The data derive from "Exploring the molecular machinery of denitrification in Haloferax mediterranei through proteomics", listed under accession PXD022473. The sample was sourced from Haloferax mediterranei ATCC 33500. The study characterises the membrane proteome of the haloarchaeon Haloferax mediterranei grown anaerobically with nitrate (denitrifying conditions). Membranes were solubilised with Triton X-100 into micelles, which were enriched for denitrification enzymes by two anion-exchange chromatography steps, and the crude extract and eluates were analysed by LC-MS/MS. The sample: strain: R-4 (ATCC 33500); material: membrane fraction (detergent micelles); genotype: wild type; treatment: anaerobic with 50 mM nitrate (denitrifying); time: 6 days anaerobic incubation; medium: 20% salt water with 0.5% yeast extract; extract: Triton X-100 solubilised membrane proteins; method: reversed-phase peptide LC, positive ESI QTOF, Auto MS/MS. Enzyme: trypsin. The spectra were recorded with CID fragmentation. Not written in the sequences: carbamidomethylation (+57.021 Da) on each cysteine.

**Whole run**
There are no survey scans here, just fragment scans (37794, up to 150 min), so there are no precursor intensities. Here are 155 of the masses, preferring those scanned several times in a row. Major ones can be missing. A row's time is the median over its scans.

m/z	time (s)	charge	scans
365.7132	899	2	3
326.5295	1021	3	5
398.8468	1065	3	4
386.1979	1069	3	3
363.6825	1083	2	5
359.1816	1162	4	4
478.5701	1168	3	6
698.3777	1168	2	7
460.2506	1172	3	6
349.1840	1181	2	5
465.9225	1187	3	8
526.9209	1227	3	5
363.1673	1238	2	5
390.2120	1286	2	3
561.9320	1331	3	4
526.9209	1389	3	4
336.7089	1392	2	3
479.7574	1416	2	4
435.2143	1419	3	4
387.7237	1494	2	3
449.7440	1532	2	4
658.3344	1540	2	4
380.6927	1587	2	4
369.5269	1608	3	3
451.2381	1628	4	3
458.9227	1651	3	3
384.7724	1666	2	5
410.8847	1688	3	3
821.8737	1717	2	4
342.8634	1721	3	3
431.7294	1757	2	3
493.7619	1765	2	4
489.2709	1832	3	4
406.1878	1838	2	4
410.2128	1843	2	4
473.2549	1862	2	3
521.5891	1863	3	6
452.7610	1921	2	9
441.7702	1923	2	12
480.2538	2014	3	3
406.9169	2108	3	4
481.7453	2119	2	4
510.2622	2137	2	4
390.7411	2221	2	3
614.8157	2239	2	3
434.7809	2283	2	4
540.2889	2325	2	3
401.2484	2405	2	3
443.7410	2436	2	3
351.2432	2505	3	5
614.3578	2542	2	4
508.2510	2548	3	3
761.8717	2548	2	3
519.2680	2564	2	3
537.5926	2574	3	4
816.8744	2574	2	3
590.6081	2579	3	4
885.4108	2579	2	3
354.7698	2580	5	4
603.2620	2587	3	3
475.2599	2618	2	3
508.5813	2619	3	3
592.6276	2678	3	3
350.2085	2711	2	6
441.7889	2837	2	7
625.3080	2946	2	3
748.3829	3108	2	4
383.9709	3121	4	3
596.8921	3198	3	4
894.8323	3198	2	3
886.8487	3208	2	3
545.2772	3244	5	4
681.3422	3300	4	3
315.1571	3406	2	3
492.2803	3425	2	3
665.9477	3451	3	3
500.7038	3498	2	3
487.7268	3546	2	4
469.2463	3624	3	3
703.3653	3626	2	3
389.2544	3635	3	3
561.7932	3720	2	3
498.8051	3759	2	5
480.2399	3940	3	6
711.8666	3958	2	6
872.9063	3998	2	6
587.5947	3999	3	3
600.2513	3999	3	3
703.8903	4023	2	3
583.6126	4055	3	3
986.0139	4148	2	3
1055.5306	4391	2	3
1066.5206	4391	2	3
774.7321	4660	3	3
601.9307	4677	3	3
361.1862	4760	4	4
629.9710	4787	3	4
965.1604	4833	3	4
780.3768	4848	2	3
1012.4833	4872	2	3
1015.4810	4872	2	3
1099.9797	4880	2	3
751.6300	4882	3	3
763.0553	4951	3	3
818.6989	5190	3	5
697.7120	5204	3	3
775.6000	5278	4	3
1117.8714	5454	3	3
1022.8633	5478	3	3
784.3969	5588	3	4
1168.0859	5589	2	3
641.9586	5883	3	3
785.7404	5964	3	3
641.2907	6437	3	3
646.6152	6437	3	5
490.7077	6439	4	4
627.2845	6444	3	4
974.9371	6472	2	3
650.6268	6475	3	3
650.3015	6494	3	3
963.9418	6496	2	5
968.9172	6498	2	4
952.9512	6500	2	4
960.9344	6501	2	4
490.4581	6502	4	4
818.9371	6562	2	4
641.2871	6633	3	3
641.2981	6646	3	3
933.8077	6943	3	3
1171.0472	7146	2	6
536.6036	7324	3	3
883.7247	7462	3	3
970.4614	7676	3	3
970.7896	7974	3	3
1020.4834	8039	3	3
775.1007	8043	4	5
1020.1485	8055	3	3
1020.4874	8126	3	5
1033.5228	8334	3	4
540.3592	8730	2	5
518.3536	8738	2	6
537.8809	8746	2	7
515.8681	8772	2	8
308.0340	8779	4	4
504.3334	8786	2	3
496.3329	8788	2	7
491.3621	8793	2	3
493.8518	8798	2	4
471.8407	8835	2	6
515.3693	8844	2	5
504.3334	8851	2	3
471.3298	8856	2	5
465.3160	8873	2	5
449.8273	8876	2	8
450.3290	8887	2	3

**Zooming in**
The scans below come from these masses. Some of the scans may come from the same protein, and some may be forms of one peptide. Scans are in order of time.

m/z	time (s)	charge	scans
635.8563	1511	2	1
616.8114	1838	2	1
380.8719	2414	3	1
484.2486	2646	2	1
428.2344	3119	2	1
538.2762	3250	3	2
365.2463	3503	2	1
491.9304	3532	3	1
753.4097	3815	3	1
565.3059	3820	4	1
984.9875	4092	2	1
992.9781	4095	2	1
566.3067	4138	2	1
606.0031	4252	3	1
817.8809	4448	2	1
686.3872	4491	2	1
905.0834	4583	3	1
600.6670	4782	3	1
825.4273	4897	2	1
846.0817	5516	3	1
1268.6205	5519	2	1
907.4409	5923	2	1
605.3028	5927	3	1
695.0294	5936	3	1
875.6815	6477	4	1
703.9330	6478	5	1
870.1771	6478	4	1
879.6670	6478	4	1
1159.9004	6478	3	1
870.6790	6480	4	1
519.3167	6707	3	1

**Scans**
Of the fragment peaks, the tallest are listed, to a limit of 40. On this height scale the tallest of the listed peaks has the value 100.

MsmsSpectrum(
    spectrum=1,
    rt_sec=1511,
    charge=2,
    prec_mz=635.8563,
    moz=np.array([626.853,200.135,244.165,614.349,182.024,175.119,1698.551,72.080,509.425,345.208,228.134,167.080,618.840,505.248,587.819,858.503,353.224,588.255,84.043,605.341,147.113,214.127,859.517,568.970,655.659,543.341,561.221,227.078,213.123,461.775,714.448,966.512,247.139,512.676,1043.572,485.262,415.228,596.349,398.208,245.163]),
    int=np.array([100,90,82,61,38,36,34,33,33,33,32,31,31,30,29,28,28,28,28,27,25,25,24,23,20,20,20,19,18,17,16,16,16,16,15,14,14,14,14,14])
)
Peak assignments:
- 147.113: y1 +K
- 244.165: y2 +P
- 345.208: y3 +T
- 543.341: y5 +VV
- 714.448: y6 +K[+43.0058]
- 858.503: y8 +SG
- 1043.572: y10 +GQ
- 228.134: b2 +QV
- 626.853: p-H2O 2+
- 415.228: internal SGK[+43.0058]V
- 72.080: imm(V)
- 84.043: imm(Q-NH3)
Sequence: QVGQSGK[+43.0058]VVTPK
Chance of being right: 90%
Source protein: Electron transfer flavoprotein alpha-subunit (etfA, I3R1B9)

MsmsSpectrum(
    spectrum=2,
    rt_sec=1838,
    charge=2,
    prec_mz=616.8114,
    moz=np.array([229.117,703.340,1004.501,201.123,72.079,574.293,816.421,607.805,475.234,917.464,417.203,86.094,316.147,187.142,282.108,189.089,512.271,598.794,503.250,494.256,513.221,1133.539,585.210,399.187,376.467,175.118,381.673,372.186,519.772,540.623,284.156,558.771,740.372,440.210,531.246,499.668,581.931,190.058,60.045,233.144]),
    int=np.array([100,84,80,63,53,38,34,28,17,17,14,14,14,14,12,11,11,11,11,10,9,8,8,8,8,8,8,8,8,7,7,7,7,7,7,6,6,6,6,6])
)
Peak assignments:
- 175.118: y1 +R
- 475.234: y4 +NAD
- 574.293: y5 +V
- 703.340: y6 +E
- 816.421: y7 +I
- 917.464: y8 +T
- 1004.501: y9 +S
- 1133.539: y10 +E
- 229.117: b2 +VE
- 316.147: b3 +S
- 417.203: b4 +T
- 558.771: y10-NH3 2+
- 399.187: b4-H2O
- 512.271: b5-H2O
- 740.372: b7-H2O
- 201.123: a2
- 607.805: p-H2O 2+
- 189.089: internal ST
- 60.045: imm(S)
- 72.079: imm(V)
- 86.094: imm(L/I)
Sequence: VESTIEVNADR
Chance of being right: 99%
Source protein: Electron transfer flavoprotein alpha-subunit (etfA, I3R1B9)

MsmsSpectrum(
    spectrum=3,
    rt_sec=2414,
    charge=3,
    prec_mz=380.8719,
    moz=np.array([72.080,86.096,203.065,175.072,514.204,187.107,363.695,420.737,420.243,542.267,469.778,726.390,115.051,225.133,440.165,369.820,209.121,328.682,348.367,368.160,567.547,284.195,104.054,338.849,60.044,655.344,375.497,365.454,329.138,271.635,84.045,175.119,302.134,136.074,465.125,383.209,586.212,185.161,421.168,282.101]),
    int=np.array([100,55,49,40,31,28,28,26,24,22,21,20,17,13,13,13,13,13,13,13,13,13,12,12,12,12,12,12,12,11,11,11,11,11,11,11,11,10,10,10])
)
Peak assignments:
- 175.119: y1 +R
- 542.267: y4 +TEH
- 271.635: y4 2+
- 655.344: y5 +I
- 726.390: y6 +A
- 363.695: y6 2+
- 420.243: y7 2+ +L
- 469.778: y8 2+ +V
- 203.065: b2 +SD
- 302.134: b3 +V
- 60.044: a1
- 175.072: a2
- 284.195: internal VLA
- 72.080: imm(V)
- 84.045: imm(E-H2O)
- 86.096: imm(L/I)
Sequence: SDVLAITEHR
Chance of being right: 99%
Source protein: Electron transfer flavoprotein alpha-subunit (etfA, I3R1B9)

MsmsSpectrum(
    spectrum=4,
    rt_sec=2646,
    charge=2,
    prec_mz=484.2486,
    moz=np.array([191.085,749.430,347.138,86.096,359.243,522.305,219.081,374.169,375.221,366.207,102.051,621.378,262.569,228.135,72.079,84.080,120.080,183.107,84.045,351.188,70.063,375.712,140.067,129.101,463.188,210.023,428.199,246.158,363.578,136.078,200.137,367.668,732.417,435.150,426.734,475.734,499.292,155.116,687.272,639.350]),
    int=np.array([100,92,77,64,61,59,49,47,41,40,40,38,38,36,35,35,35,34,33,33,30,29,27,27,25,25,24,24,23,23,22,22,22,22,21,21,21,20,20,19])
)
Peak assignments:
- 246.158: y2 +AR
- 359.243: y3 +L
- 522.305: y4 +Y
- 621.378: y5 +V
- 749.430: y6 +Q
- 375.221: y6 2+
- 219.081: b2 +SM
- 347.138: b3 +Q
- 732.417: y6-NH3
- 428.199: b4-H2O
- 191.085: a2
- 475.734: p-NH3 2+
- 228.135: internal QV
- 72.079: imm(V)
- 84.045: imm(Q-NH3)
- 86.096: imm(L/I)
- 136.078: imm(Y)
Sequence: SMQVYLAR
Chance of being right: 90%
Source protein: Hydroxymethylglutaryl-CoA synthase (mvaB, I3R799)

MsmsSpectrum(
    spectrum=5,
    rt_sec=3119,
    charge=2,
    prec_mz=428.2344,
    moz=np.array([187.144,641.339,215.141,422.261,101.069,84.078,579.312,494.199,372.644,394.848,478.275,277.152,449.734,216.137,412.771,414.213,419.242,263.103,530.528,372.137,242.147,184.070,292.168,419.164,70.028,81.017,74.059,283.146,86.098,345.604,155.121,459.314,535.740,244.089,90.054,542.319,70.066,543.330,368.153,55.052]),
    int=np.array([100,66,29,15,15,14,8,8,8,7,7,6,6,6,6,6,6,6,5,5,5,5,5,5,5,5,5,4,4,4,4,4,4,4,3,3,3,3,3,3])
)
Peak assignments: no assignments
Sequence: none found

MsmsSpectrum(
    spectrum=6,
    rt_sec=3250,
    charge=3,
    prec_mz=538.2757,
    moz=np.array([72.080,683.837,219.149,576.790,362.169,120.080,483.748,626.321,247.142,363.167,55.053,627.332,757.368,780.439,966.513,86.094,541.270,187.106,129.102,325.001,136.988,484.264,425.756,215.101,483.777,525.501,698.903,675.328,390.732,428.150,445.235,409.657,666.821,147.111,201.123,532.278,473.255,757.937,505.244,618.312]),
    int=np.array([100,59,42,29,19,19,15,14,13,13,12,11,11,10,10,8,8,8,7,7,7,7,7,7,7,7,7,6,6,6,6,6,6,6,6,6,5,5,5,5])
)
Peak assignments:
- 780.439: y6
- 390.732: y6 2+
- 966.513: y8 +GE
- 541.270: y9 2+ +D
- 576.790: y10 2+ +A
- 626.321: y11 2+ +V
- 683.837: y12 2+ +D
- 757.368: y13 2+ +F
- 247.142: b2 +VF
- 362.169: b3 +D
- 532.278: b5 +VA
- 675.328: y12-NH3 2+
- 219.149: a2
- 187.106: internal DV-CO
- 215.101: internal DV
- 72.080: imm(V)
- 86.094: imm(L/I)
- 120.080: imm(F)
Sequence: VFDVADGEHIQNIR
Chance of being right: 99%
Source protein: Sulfatase (HFX_1588, I3R4Y4)

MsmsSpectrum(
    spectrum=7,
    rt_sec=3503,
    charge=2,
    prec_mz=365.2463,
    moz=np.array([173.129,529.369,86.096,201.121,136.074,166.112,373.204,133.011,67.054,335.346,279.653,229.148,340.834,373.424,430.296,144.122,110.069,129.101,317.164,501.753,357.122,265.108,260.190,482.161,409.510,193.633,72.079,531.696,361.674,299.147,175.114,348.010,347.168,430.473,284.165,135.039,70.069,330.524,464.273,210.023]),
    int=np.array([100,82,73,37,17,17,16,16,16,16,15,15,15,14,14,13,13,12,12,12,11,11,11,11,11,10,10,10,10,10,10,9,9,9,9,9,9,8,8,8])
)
Peak assignments:
- 430.296: y4
- 529.369: y5 +V
- 201.121: b2 +SI
- 129.101: y1-H2O
- 173.129: a2
- 72.079: imm(V)
- 86.096: imm(L/I)
Sequence: SIVGLLK
Chance of being right: 70%
Also possible: none of these (prob. 30%)
Source protein: Universal stress protein (uspA, I3RA02), if the peptide is right

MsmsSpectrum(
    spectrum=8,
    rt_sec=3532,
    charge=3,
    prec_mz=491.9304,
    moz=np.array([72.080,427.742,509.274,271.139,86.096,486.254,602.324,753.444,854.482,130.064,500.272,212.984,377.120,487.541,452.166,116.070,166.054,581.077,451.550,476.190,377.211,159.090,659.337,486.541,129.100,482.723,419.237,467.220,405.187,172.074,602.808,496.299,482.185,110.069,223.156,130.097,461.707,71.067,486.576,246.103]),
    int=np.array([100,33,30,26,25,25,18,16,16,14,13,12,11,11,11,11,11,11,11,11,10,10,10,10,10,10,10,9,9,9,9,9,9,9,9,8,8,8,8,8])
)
Peak assignments:
- 496.299: y4
- 753.444: y7 +GSI
- 854.482: y8 +T
- 427.742: y8 2+
- 509.274: y9 2+ +Y
- 602.324: y10 2+ +W
- 659.337: y11 2+ +N
- 271.139: b3 +VGN
- 419.237: y8-NH3 2+
- 500.272: y9-H2O 2+
- 129.100: a2
- 486.254: p-NH3 3+
- 72.080: imm(V)
- 86.096: imm(L/I)
- 110.069: imm(H)
- 159.090: imm(W)
Sequence: VGNWYTGSIHIAR
Chance of being right: 90%
Source protein: Hydroxymethylglutaryl-CoA synthase (mvaB, I3R799)

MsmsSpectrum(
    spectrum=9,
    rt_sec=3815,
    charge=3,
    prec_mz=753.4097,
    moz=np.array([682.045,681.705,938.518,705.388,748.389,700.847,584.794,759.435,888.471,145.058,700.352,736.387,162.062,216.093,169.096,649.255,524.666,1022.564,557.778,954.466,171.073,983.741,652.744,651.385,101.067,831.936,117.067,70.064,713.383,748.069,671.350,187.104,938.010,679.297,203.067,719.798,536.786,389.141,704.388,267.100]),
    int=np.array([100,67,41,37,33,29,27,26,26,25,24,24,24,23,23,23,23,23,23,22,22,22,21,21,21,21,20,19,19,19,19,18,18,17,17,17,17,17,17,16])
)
Peak assignments:
- 759.435: y7
- 831.936: y15 2+
- 888.471: y16 2+ +L
- 938.010: y17 2+ +V
- 681.705: y19 3+ +PA
- 145.058: b2 +SG
- 216.093: b3 +A
- 700.847: b14 2+
- 117.067: a2
- 70.064: imm(P)
- 682.045: y19 3+ isotope
Sequence: SGAPAVLNRPDHNAVESALALR
Chance of being right: 90%
Source protein: Electron transfer flavoprotein alpha/beta-subunit (fixA, I3R5W3)

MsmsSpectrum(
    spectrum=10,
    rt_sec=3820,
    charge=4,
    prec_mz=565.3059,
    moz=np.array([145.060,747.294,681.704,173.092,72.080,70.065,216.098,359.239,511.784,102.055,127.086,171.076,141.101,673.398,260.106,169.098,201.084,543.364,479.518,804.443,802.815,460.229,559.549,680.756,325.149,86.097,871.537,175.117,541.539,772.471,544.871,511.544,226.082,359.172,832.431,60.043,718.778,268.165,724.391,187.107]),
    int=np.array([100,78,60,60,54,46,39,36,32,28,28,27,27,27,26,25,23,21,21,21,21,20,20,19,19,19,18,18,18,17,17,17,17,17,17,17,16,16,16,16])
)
The same neutral mass as scan 9, in a different charge state and at about the same time. Shared peaks include scan 9's b2, b3 and y19 3+.
Peak assignments:
- 175.117: y1 +R
- 359.239: y3 +AL
- 543.364: y5 +AL
- 681.704: y19 3+
- 724.391: y21 3+ +GA
- 145.060: b2 +SG
- 216.098: b3 +A
- 60.043: a1
- 268.165: internal PAV
- 70.065: imm(P)
- 72.080: imm(V)
- 86.097: imm(L/I)
- 102.055: imm(E)
Sequence: SGAPAVLNRPDHNAVESALALR
Chance of being right: 90%
Source protein: Electron transfer flavoprotein alpha/beta-subunit (fixA, I3R5W3)

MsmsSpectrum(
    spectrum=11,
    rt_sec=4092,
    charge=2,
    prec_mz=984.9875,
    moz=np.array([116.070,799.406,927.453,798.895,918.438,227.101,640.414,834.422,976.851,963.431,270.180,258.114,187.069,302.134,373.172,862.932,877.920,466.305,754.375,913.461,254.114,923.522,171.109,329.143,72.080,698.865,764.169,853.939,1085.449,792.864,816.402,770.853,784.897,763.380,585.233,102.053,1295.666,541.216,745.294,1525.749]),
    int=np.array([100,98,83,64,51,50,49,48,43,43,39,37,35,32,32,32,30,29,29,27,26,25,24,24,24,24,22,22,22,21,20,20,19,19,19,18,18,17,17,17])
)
Peak assignments:
- 116.070: y1 +P
- 302.134: y3 +GE
- 373.172: y4 +A
- 171.109: b2 +AV
- 270.180: b3 +V
- 640.414: b6 +TIR
- 923.522: b9 +PGE
- 1295.666: b12 +WDA
- 698.865: b13 2+ +T
- 1525.749: b14 +E
- 763.380: b14 2+
- 798.895: b15 2+ +A
- 834.422: b16 2+ +A
- 862.932: b17 2+ +G
- 927.453: b18 2+ +E
- 227.101: y2-H2O
- 466.305: b5-H2O
- 754.375: b14-H2O 2+
- 853.939: b17-H2O 2+
- 918.438: b18-H2O 2+
- 187.069: internal GE
- 329.143: internal EAAG
- 72.080: imm(V)
- 102.053: imm(E)
Sequence: AVVTIRPGEWDATEAAGEP
Chance of being right: 99%
Source protein: Electron transfer flavoprotein alpha-subunit (etfA, I3R1B9)

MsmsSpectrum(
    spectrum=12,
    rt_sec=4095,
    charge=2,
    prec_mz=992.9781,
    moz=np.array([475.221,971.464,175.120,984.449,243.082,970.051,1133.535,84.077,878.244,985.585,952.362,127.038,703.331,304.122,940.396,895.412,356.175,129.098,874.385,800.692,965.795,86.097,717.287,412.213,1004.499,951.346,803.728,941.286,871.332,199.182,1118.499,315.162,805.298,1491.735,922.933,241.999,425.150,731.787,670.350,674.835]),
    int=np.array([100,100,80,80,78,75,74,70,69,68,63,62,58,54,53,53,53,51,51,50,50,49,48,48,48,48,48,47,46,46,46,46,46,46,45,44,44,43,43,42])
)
Peak assignments:
- 175.120: y1 +R
- 475.221: y4 +NAD
- 703.331: y6 +EV
- 1004.499: y9 +STI
- 1133.535: y10 +E
- 243.082: b2-H2O
- 984.449: p-NH3 2+
- 86.097: imm(L/I)
Sequence: EMYASK[+43.0058]VESTIEVNADR
Chance of being right: 35%
Also possible: none of these (prob. 65%)
Source protein: Electron transfer flavoprotein alpha-subunit (etfA, I3R1B9), if the peptide is right

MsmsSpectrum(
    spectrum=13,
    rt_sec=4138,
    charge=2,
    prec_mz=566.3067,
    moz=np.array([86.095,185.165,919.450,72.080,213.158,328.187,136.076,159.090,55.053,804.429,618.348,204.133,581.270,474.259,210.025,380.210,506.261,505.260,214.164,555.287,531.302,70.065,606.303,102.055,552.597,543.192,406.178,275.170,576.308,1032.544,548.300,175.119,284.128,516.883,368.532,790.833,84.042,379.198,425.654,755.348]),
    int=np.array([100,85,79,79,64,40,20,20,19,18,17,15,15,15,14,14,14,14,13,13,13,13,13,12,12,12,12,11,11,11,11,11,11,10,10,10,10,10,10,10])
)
Peak assignments:
- 204.133: y2 +GK
- 275.170: y3 +A
- 505.260: y5 +ET
- 618.348: y6 +L
- 804.429: y7 +W
- 919.450: y8 +D
- 1032.544: y9 +L
- 213.158: b2 +VL
- 328.187: b3 +D
- 185.165: a2
- 72.080: imm(V)
- 86.095: imm(L/I)
- 102.055: imm(E)
- 159.090: imm(W)
Sequence: VLDWLETAGK
Chance of being right: 99%
Source protein: Sulfatase (HFX_1588, I3R4Y4)

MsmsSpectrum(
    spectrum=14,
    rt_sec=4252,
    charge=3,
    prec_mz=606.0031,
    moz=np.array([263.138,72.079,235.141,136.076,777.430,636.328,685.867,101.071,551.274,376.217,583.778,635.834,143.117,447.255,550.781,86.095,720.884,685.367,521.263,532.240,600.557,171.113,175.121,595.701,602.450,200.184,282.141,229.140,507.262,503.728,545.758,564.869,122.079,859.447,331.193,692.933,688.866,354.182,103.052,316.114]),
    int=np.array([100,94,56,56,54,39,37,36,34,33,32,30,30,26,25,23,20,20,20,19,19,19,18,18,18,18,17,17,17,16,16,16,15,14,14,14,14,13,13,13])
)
Peak assignments:
- 507.262: y10 2+
- 550.781: y11 2+ +S
- 635.834: y13 2+ +GI
- 685.367: y14 2+ +V
- 720.884: y15 2+ +A
- 777.430: y16 2+ +L
- 263.138: b2 +VY
- 376.217: b3 +L
- 447.255: b4 +A
- 235.141: a2
- 143.117: internal AV-CO
- 171.113: internal AV
- 72.079: imm(V)
- 86.095: imm(L/I)
- 101.071: imm(Q)
- 136.076: imm(Y)
Sequence: VYLAVGISGAVQHVAGM[+15.9949]K
Chance of being right: 90%
Source protein: Electron transfer flavoprotein alpha-subunit (etfA, I3R1B9)

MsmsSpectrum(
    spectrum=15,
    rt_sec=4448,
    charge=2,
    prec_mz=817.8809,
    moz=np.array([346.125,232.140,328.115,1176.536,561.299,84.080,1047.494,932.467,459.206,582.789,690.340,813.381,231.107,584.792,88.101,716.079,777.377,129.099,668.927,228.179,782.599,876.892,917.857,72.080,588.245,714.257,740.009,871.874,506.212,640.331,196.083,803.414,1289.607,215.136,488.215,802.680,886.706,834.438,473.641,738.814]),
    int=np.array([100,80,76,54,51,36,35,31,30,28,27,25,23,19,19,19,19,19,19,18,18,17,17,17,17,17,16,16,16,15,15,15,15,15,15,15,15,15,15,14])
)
Peak assignments:
- 232.140: y2 +GR
- 561.299: y5 +SEI
- 690.340: y6 +E
- 803.414: y7 +L
- 932.467: y8 +E
- 1047.494: y9 +D
- 1176.536: y10 +E
- 1289.607: y11 +I
- 346.125: b3 +DTE
- 459.206: b4 +I
- 588.245: b5 +E
- 328.115: b3-H2O
Sequence: DTEIEDELESEIGR
Chance of being right: 99%
Source protein: Hydroxymethylglutaryl-CoA synthase (mvaB, I3R799)

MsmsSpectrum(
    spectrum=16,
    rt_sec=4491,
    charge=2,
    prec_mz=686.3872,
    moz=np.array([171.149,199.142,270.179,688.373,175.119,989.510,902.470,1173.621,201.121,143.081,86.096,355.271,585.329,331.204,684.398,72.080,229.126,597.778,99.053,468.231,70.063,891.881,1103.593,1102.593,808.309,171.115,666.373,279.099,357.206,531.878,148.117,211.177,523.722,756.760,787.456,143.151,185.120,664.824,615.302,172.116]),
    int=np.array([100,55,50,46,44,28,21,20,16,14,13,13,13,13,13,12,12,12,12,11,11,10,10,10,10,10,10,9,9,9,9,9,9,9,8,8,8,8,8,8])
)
Peak assignments:
- 175.119: y1 +R
- 688.373: y6
- 787.456: y7 +V
- 902.470: y8 +D
- 989.510: y9 +S
- 1102.593: y10 +L
- 1173.621: y11 +A
- 199.142: b2 +VV
- 270.179: b3 +A
- 585.329: b6 +LSD
- 684.398: b7 +V
- 666.373: b7-H2O
- 171.149: a2
- 201.121: internal LS
- 70.063: imm(P)
- 72.080: imm(V)
- 86.096: imm(L/I)
- 1103.593: y10 isotope
Sequence: VVALSDVPVMSVR
Chance of being right: 99%
Source protein: Universal stress protein (uspA, I3RA02)

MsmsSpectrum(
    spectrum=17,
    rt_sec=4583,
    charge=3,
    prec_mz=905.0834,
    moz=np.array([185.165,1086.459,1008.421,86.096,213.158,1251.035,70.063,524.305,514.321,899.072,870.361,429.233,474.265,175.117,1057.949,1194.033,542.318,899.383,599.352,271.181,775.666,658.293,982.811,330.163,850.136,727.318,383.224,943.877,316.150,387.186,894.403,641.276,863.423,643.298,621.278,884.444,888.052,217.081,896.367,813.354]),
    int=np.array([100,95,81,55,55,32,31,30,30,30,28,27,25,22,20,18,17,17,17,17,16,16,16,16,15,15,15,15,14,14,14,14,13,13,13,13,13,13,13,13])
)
Peak assignments:
- 175.117: y1 +R
- 474.265: y4 +AVE
- 870.361: y16 2+
- 943.877: y17 2+ +F
- 1008.421: y18 2+ +E
- 1057.949: y19 2+ +V
- 1086.459: y20 2+ +G
- 1251.035: y23 2+ +DTL
- 213.158: b2 +LV
- 429.233: b4 +DT
- 542.318: b5 +L
- 524.305: b5-H2O
- 185.165: a2
- 514.321: a5
- 899.072: p-H2O 3+
- 217.081: internal DT
- 316.150: internal VDT
- 330.163: internal DTL
- 387.186: internal DTLG
- 86.096: imm(L/I)
Sequence: LVDTLGVEFDGDDGGDREFSDAVER
Chance of being right: 90%
Source protein: Sulfatase (HFX_1588, I3R4Y4)

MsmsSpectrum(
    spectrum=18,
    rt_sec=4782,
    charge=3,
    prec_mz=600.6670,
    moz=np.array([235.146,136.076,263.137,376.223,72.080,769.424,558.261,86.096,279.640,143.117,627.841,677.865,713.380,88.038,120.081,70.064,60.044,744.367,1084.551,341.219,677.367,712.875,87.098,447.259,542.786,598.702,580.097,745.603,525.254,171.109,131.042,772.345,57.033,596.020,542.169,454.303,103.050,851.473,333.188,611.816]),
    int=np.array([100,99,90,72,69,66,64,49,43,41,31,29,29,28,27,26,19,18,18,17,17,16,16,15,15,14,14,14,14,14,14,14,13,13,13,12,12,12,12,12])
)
Against scan 14, this peptide measures about 16.01 Da lighter. Shared peaks include scan 14's b2, b3 and b4. Moved by the same mass, divided by the ion's charge: scan 14's y11 2+ to 542.786, y13 2+ to 627.841, y14 2+ to 677.367, y15 2+ to 712.875, y16 2+ to 769.424.
Peak assignments:
- 1084.551: y11
- 542.786: y11 2+
- 627.841: y13 2+ +GI
- 677.367: y14 2+ +V
- 712.875: y15 2+ +A
- 769.424: y16 2+ +L
- 263.137: b2 +VY
- 376.223: b3 +L
- 447.259: b4 +A
- 235.146: a2
- 341.219: internal LAVG
- 60.044: imm(S)
- 72.080: imm(V)
- 86.096: imm(L/I)
- 136.076: imm(Y)
Sequence: VYLAVGISGAVQHVAGMK
Chance of being right: 90%
Source protein: Electron transfer flavoprotein alpha-subunit (etfA, I3R1B9)

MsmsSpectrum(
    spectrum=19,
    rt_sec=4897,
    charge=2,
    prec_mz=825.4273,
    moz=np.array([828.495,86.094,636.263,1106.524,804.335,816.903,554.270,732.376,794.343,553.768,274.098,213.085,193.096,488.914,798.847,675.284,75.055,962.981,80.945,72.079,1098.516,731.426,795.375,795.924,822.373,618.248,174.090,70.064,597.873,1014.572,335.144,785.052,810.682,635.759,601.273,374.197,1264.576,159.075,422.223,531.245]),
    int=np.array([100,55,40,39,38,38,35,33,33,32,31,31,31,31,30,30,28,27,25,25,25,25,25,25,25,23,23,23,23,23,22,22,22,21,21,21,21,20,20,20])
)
Peak assignments:
- 828.495: y8
- 1014.572: y9 +W
- 636.263: b7
- 618.248: b7-H2O
- 804.335: b8-H2O
- 816.903: p-NH3 2+
- 70.064: imm(P)
- 86.094: imm(L/I)
Sequence: AFGGSDTWPTSLALAR
Chance of being right: 60%
Also possible: none of these (prob. 40%)
Source protein: Electron transfer flavoprotein alpha/beta-subunit (fixA, I3R5W3), if the peptide is right

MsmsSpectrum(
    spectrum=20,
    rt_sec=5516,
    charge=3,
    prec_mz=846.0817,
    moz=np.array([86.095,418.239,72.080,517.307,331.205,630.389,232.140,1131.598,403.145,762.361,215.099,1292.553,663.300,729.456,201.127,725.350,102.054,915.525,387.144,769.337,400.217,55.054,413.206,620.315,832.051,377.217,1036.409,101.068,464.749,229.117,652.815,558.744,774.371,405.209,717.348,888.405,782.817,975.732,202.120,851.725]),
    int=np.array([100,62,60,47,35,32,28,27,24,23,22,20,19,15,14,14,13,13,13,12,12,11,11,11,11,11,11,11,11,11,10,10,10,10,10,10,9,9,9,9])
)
Peak assignments:
- 232.140: y2 +GR
- 331.205: y3 +V
- 418.239: y4 +S
- 517.307: y5 +V
- 630.389: y6 +L
- 729.456: y7 +V
- 915.525: y9 +AD
- 1131.598: y11 +SE
- 405.209: b4
- 663.300: b6 +EE
- 762.361: b7 +V
- 1292.553: b13
- 888.405: b9-H2O
- 377.217: a4
- 215.099: internal DV
- 229.117: internal EV
- 403.145: internal SEAD
- 72.080: imm(V)
- 86.095: imm(L/I)
- 102.054: imm(E)
Sequence: VTGFEEVGSGDVDISEADVLVSVGR
Chance of being right: 99%
Source protein: Electron transfer flavoprotein alpha-subunit (etfA, I3R1B9)

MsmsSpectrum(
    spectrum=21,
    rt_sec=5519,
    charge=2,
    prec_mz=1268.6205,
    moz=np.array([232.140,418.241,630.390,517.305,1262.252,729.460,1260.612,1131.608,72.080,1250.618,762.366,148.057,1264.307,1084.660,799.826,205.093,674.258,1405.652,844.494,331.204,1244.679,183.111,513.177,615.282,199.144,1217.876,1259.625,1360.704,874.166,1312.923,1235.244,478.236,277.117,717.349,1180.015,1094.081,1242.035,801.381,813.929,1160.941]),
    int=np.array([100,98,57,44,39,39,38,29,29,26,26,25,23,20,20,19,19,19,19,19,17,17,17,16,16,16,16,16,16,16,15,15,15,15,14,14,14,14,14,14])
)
The same neutral mass as scan 20, in a different charge state and at about the same time. Shared peaks include scan 20's b7, y2, y3, y4, y5, y6, y7 and y11.
Peak assignments:
- 232.140: y2 +GR
- 331.204: y3 +V
- 418.241: y4 +S
- 517.305: y5 +V
- 630.390: y6 +L
- 729.460: y7 +V
- 844.494: y8 +D
- 1131.608: y11 +SEA
- 1244.679: y12 +I
- 762.366: b7
- 1405.652: b14
- 183.111: b2-H2O
- 801.381: b8-H2O
- 1259.625: p-H2O 2+
- 277.117: internal FE
- 72.080: imm(V)
Sequence: VTGFEEVGSGDVDISEADVLVSVGR
Chance of being right: 90%
Source protein: Electron transfer flavoprotein alpha-subunit (etfA, I3R1B9)

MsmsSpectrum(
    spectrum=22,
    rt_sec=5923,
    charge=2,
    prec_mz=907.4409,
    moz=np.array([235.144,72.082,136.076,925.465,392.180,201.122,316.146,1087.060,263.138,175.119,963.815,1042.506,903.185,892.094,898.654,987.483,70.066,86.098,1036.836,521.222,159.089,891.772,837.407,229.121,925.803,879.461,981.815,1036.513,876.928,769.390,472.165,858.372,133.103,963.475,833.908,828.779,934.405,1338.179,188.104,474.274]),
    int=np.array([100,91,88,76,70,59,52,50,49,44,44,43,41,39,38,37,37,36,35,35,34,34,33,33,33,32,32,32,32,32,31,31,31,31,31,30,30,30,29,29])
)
Peak assignments:
- 175.119: y1 +R
- 474.274: y4 +AEV
- 879.461: y7 +EYI
- 1042.506: y8 +Y
- 229.121: b2 +VE
- 316.146: b3 +S
- 201.122: a2
- 521.222: internal DELY
- 72.082: imm(V)
- 86.098: imm(L/I)
- 136.076: imm(Y)
Sequence: VESVDELYEYIAEVR
Chance of being right: 90%
Source protein: Electron transfer flavoprotein alpha/beta-subunit (fixA, I3R5W3)

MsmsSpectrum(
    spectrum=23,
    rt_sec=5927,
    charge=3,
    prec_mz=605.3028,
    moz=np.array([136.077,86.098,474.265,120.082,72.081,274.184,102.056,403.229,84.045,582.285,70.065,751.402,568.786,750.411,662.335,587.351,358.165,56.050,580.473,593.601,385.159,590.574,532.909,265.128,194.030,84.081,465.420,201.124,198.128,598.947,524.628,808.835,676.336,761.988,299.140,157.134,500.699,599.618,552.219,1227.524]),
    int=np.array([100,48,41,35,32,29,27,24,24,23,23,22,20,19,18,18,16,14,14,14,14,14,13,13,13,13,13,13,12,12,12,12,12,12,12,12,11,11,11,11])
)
Peak assignments:
- 274.184: y2 +VR
- 403.229: y3 +E
- 474.265: y4 +A
- 587.351: y5 +I
- 750.411: y6 +Y
- 1227.524: b10
- 201.124: a2
- 599.618: p-NH3 3+
- 72.081: imm(V)
- 84.045: imm(E-H2O)
- 86.098: imm(L/I)
- 102.056: imm(E)
- 136.077: imm(Y)
Sequence: VESVDELYEYIAEVR
Chance of being right: 90%
Source protein: Electron transfer flavoprotein alpha/beta-subunit (fixA, I3R5W3)

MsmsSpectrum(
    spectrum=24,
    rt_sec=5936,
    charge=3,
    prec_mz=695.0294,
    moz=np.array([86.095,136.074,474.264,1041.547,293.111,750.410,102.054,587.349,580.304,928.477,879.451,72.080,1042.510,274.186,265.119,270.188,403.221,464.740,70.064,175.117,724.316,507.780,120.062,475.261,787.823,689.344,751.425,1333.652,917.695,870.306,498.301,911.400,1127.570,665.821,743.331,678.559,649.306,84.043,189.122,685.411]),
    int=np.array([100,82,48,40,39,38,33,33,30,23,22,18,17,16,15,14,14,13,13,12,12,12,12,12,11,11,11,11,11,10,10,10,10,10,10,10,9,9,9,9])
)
Relative to scan 23, this peptide measures about 269.18 Da heavier. Recurring here: scan 23's y2, y3, y4, y5 and y6.
Peak assignments:
- 175.117: y1 +R
- 274.186: y2 +V
- 403.221: y3 +E
- 474.264: y4 +A
- 587.349: y5 +I
- 750.410: y6 +Y
- 879.451: y7 +E
- 1042.510: y8 +Y
- 270.188: b2 +IR
- 498.301: b4 +VE
- 928.477: b8
- 464.740: b8 2+
- 1041.547: b9 +L
- 1333.652: b11 +YE
- 689.344: p-NH3 3+
- 265.119: internal YE-CO
- 293.111: internal YE
- 72.080: imm(V)
- 84.043: imm(E-H2O)
- 86.095: imm(L/I)
- 102.054: imm(E)
- 136.074: imm(Y)
Sequence: IRVESVDELYEYIAEVR
Chance of being right: 99%
Source protein: Electron transfer flavoprotein alpha/beta-subunit (fixA, I3R5W3)

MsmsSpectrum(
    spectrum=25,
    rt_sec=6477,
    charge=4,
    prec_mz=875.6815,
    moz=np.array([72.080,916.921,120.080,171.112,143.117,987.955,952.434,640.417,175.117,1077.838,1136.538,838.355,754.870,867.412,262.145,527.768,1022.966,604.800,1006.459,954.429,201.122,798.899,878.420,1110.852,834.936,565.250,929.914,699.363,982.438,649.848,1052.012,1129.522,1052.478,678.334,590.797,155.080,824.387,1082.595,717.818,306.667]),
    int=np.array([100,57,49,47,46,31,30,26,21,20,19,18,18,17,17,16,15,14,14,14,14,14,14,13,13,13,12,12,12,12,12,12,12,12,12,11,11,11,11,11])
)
Peak assignments:
- 175.117: y1 +R
- 262.145: y2 +S
- 867.412: y7
- 982.438: y8 +D
- 1129.522: y9 +F
- 565.250: y9 2+
- 916.921: y16 2+
- 952.434: y17 2+ +A
- 987.955: y18 2+ +A
- 1052.478: y19 2+ +E
- 171.112: b2 +AV
- 640.417: b6
- 798.899: b15 2+
- 1136.538: b22 2+
- 754.870: b14-NH3 2+
- 929.914: b18-NH3 2+
- 143.117: a2
- 155.080: internal PG
- 201.122: internal VT
- 72.080: imm(V)
- 120.080: imm(F)
Sequence: AVVTIRPGEWDATEAAGEPAVEVFDFTLDESR with a sodium ion in place of a proton (+21.982 Da); the site is not settled
Chance of being right: 40%
Also possible: none of these (prob. 60%)
Source protein: Electron transfer flavoprotein alpha-subunit (etfA, I3R1B9), if the peptide is right

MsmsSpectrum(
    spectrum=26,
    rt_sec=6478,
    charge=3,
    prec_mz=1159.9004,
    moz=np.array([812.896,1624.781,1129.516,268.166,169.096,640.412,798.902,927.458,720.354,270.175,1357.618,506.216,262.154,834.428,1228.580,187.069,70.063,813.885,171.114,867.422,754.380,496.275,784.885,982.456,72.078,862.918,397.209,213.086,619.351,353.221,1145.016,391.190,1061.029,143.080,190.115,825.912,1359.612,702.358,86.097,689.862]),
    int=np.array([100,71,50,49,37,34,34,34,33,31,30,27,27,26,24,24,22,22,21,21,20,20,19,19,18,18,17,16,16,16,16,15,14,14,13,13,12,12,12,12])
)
Against scan 11, this peptide measures about 1508.72 Da heavier. Recurring here: that scan's b2, b6, b15 2+, b16 2+, b17 2+ and b18 2+. Moved by the same mass: scan 11's y1 to 1624.781 (y14 here).
Peak assignments:
- 262.154: y2 +SR
- 391.190: y3 +E
- 506.216: y4 +D
- 720.354: y6 +TL
- 867.422: y7 +F
- 982.456: y8 +D
- 1129.516: y9 +F
- 1228.580: y10 +V
- 1357.618: y11 +E
- 1624.781: y14 +PAV
- 812.896: y14 2+
- 171.114: b2 +AV
- 640.412: b6
- 798.902: b15 2+
- 834.428: b16 2+ +A
- 862.918: b17 2+ +G
- 927.458: b18 2+ +E
- 1061.029: b21 2+ +PAV
- 353.221: b4-H2O
- 689.862: b13-H2O 2+
- 754.380: b14-H2O 2+
- 825.912: b16-NH3 2+
- 143.080: internal AA
- 169.096: internal PA
- 187.069: internal GE
- 268.166: internal PAV
- 397.209: internal EPAV
- 496.275: internal PAVEV
- 70.063: imm(P)
- 72.078: imm(V)
- 86.097: imm(L/I)
Sequence: AVVTIRPGEWDATEAAGEPAVEVFDFTLDESR
Chance of being right: 90%
Source protein: Electron transfer flavoprotein alpha-subunit (etfA, I3R1B9)

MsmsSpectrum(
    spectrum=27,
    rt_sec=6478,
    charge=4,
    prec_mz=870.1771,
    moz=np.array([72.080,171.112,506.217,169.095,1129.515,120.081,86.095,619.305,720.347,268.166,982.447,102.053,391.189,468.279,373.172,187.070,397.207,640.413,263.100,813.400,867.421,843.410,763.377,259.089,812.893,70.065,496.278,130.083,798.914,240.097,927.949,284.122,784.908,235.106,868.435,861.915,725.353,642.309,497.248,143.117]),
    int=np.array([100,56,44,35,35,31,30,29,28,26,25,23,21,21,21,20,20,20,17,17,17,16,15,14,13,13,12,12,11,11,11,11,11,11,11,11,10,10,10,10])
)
Same neutral mass as scan 26, in a different charge state and at about the same time. Recurring here: that scan's b15 2+, y3, y4, y6, y7, y8, y9 and y14 2+.
Peak assignments:
- 391.189: y3 +ESR
- 506.217: y4 +D
- 619.305: y5 +L
- 720.347: y6 +T
- 867.421: y7 +F
- 982.447: y8 +D
- 1129.515: y9 +F
- 812.893: y14 2+
- 171.112: b2 +AV
- 640.413: b6
- 763.377: b14 2+
- 798.914: b15 2+ +A
- 143.117: a2
- 169.095: internal PA
- 187.070: internal GE
- 235.106: internal FD-CO
- 263.100: internal FD
- 268.166: internal PAV
- 284.122: internal PGE
- 373.172: internal ATEA
- 397.207: internal EPAV
- 496.278: internal PAVEV
- 70.065: imm(P)
- 72.080: imm(V)
- 86.095: imm(L/I)
- 120.081: imm(F)
- 813.400: y14 2+ isotope
Sequence: AVVTIRPGEWDATEAAGEPAVEVFDFTLDESR
Chance of being right: 90%
Source protein: Electron transfer flavoprotein alpha-subunit (etfA, I3R1B9)

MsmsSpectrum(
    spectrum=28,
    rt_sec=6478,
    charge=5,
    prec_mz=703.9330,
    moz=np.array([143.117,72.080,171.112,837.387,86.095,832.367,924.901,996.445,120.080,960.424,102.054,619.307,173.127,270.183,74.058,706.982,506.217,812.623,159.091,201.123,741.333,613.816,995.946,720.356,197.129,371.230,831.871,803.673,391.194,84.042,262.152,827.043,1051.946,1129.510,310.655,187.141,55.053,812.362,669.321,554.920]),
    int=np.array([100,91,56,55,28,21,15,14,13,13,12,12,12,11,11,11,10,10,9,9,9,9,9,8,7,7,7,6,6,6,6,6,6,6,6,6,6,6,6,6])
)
Peak assignments:
- 262.152: y2 +SR
- 391.194: y3 +E
- 506.217: y4 +D
- 619.307: y5 +L
- 720.356: y6 +T
- 1129.510: y9 +FDF
- 831.871: y14 2+
- 924.901: y16 2+ +GE
- 960.424: y17 2+ +A
- 995.946: y18 2+ +A
- 171.112: b2 +AV
- 270.183: b3 +V
- 371.230: b4 +T
- 1051.946: y19-NH3 2+
- 143.117: a2
- 201.123: internal VT
- 72.080: imm(V)
- 86.095: imm(L/I)
- 120.080: imm(F)
- 159.091: imm(W)
- 996.445: y18 2+ isotope
Sequence: AVVTIRPGEWDATEAAGEPAVEVFDFTLDESR with a calcium ion in place of two protons (+37.947 Da) (unlocalised)
Chance of being right: 40%
Also possible: none of these (prob. 60%)
Source protein: Electron transfer flavoprotein alpha-subunit (etfA, I3R1B9), if the peptide is right

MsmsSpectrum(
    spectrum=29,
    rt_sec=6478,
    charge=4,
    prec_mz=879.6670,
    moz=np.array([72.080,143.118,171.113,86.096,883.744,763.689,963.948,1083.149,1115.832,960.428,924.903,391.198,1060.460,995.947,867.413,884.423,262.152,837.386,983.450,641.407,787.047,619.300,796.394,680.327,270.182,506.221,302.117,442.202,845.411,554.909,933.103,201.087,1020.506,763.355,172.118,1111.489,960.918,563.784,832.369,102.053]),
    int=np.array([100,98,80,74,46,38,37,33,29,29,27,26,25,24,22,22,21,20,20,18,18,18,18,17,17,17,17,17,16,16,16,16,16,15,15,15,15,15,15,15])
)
Peak assignments:
- 262.152: y2 +SR
- 391.198: y3 +E
- 506.221: y4 +D
- 619.300: y5 +L
- 867.413: y7 +FT
- 924.903: y16 2+
- 960.428: y17 2+ +A
- 995.947: y18 2+ +A
- 1060.460: y19 2+ +E
- 1115.832: y30 3+
- 171.113: b2 +AV
- 270.182: b3 +V
- 1111.489: y9-H2O
- 143.118: a2
- 201.087: internal EA
- 72.080: imm(V)
- 86.096: imm(L/I)
- 102.053: imm(E)
- 172.118: b2 isotope
Sequence: AVVTIRPGEWDATEAAGEPAVEVFDFTLDESR, carrying a potassium ion in place of a proton (+37.956 Da) at an undetermined site
Chance of being right: 40%
Also possible: none of these (prob. 60%)
Source protein: Electron transfer flavoprotein alpha-subunit (etfA, I3R1B9), if the peptide is right

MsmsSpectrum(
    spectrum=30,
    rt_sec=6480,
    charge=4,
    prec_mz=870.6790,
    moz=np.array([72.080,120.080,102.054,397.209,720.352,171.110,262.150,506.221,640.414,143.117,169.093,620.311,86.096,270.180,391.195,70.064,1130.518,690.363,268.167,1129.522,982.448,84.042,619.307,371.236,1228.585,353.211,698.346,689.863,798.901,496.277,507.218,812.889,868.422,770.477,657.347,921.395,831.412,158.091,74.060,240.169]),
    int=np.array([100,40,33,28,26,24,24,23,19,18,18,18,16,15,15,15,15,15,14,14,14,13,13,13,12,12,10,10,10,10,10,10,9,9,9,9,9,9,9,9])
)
Peak assignments:
- 262.150: y2 +SR
- 391.195: y3 +E
- 506.221: y4 +D
- 619.307: y5 +L
- 720.352: y6 +T
- 982.448: y8 +DF
- 1129.522: y9 +F
- 1228.585: y10 +V
- 812.889: y14 2+
- 171.110: b2 +AV
- 270.180: b3 +V
- 371.236: b4 +T
- 640.414: b6 +IR
- 798.901: b15 2+
- 158.091: y1-NH3
- 868.422: y15-H2O 2+
- 689.863: b13-H2O 2+
- 690.363: b13-NH3 2+
- 143.117: a2
- 268.167: internal PAV
- 397.209: internal EPAV
- 496.277: internal PAVEV
- 70.064: imm(P)
- 72.080: imm(V)
- 74.060: imm(T)
- 86.096: imm(L/I)
- 102.054: imm(E)
- 120.080: imm(F)
- 620.311: y5 isotope
- 1130.518: y9 isotope
Sequence: AVVTIRPGEWDATEAAGEPAVEVFDFTLDESR picked at isotope +2
Chance of being right: 90%
Source protein: Electron transfer flavoprotein alpha-subunit (etfA, I3R1B9)

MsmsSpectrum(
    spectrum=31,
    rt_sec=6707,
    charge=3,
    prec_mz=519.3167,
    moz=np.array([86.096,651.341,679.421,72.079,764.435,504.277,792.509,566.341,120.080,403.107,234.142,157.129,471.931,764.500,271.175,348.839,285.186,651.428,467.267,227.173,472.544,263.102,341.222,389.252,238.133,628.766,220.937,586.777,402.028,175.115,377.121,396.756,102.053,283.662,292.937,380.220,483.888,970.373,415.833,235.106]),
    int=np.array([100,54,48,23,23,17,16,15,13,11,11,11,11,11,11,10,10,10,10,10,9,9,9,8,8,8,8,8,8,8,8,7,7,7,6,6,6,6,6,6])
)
Peak assignments:
- 389.252: y3 +TLR
- 504.277: y4 +D
- 651.341: y5 +F
- 764.435: y6 +I
- 467.267: b4
- 234.142: b4 2+
- 566.341: b5 +V
- 679.421: b6 +L
- 792.509: b7 +L
- 396.756: b7 2+
- 271.175: y2-NH3
- 651.428: a6
- 235.106: internal FD-CO
- 263.102: internal FD
- 72.079: imm(V)
- 86.096: imm(L/I)
- 120.080: imm(F)
Sequence: RPNVVLLIFDTLR
Chance of being right: 99%
Source protein: Sulfatase (HFX_1588, I3R4Y4)

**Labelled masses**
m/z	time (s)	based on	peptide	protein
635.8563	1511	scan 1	QVGQSGK[+43.0058]VVTPK	etfA
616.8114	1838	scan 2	VESTIEVNADR	etfA
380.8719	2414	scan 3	SDVLAITEHR	etfA
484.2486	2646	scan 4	SMQVYLAR	mvaB
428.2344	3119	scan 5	unknown	-
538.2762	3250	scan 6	VFDVADGEHIQNIR	Sulfatase (I3R4Y4)
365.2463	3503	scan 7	SIVGLLK (uncertain)	uspA, if the peptide is right
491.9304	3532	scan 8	VGNWYTGSIHIAR	mvaB
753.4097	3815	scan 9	SGAPAVLNRPDHNAVESALALR	fixA
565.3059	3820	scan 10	SGAPAVLNRPDHNAVESALALR	fixA
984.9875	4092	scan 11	AVVTIRPGEWDATEAAGEP	etfA
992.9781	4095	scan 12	EMYASK[+43.0058]VESTIEVNADR (only a guess)	etfA, if the peptide is right
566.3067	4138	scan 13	VLDWLETAGK	Sulfatase (I3R4Y4)
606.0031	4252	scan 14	VYLAVGISGAVQHVAGM[+15.9949]K	etfA
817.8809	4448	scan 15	DTEIEDELESEIGR	mvaB
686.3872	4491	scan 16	VVALSDVPVMSVR	uspA
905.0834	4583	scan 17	LVDTLGVEFDGDDGGDREFSDAVER	Sulfatase (I3R4Y4)
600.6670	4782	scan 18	VYLAVGISGAVQHVAGMK	etfA
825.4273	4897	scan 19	AFGGSDTWPTSLALAR (uncertain)	fixA, if the peptide is right
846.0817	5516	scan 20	VTGFEEVGSGDVDISEADVLVSVGR	etfA
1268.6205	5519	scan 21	VTGFEEVGSGDVDISEADVLVSVGR	etfA
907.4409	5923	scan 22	VESVDELYEYIAEVR	fixA
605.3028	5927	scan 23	VESVDELYEYIAEVR	fixA
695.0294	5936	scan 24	IRVESVDELYEYIAEVR	fixA
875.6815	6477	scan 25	AVVTIRPGEWDATEAAGEPAVEVFDFTLDESR, carrying a sodium ion in place of a proton (+21.982 Da) at an undetermined site (only a guess)	etfA, if the peptide is right
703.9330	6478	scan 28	AVVTIRPGEWDATEAAGEPAVEVFDFTLDESR and a calcium ion in place of two protons (+37.947 Da), position not fixed by the fragments (only a guess)	etfA, if the peptide is right
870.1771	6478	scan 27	AVVTIRPGEWDATEAAGEPAVEVFDFTLDESR	etfA
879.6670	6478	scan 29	AVVTIRPGEWDATEAAGEPAVEVFDFTLDESR and a potassium ion in place of a proton (+37.956 Da), position not fixed by the fragments (only a guess)	etfA, if the peptide is right
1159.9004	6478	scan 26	AVVTIRPGEWDATEAAGEPAVEVFDFTLDESR	etfA
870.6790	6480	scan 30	AVVTIRPGEWDATEAAGEPAVEVFDFTLDESR picked at isotope +2	etfA
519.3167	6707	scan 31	RPNVVLLIFDTLR	Sulfatase (I3R4Y4)

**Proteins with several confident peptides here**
- Scans 1, 2, 3, 11, 14, 18, 20, 21, 26, 27 and 30: 7 peptides of Electron transfer flavoprotein alpha-subunit (etfA, I3R1B9). These scans cover residues 2-11, 138-180, 185-209 and 248-277 of its 317 residues. Scans 12, 25, 28 and 29 may belong here too.
- Scans 4, 8 and 15: 3 peptides of Hydroxymethylglutaryl-CoA synthase (mvaB, I3R799). These scans cover residues 211-218, 265-278 and 326-338 of its 445 residues.
- Scans 6, 13, 17 and 31: 4 peptides of Sulfatase (HFX_1588, I3R4Y4). These scans cover residues 6-18, 233-246, 282-291 and 453-477 of its 486 residues.
- Scans 9, 10, 22, 23 and 24: 3 peptides of Electron transfer flavoprotein alpha/beta-subunit (fixA, I3R5W3). These scans cover residues 32-53 and 243-259 of its 259 residues. Scan 19 may belong here too.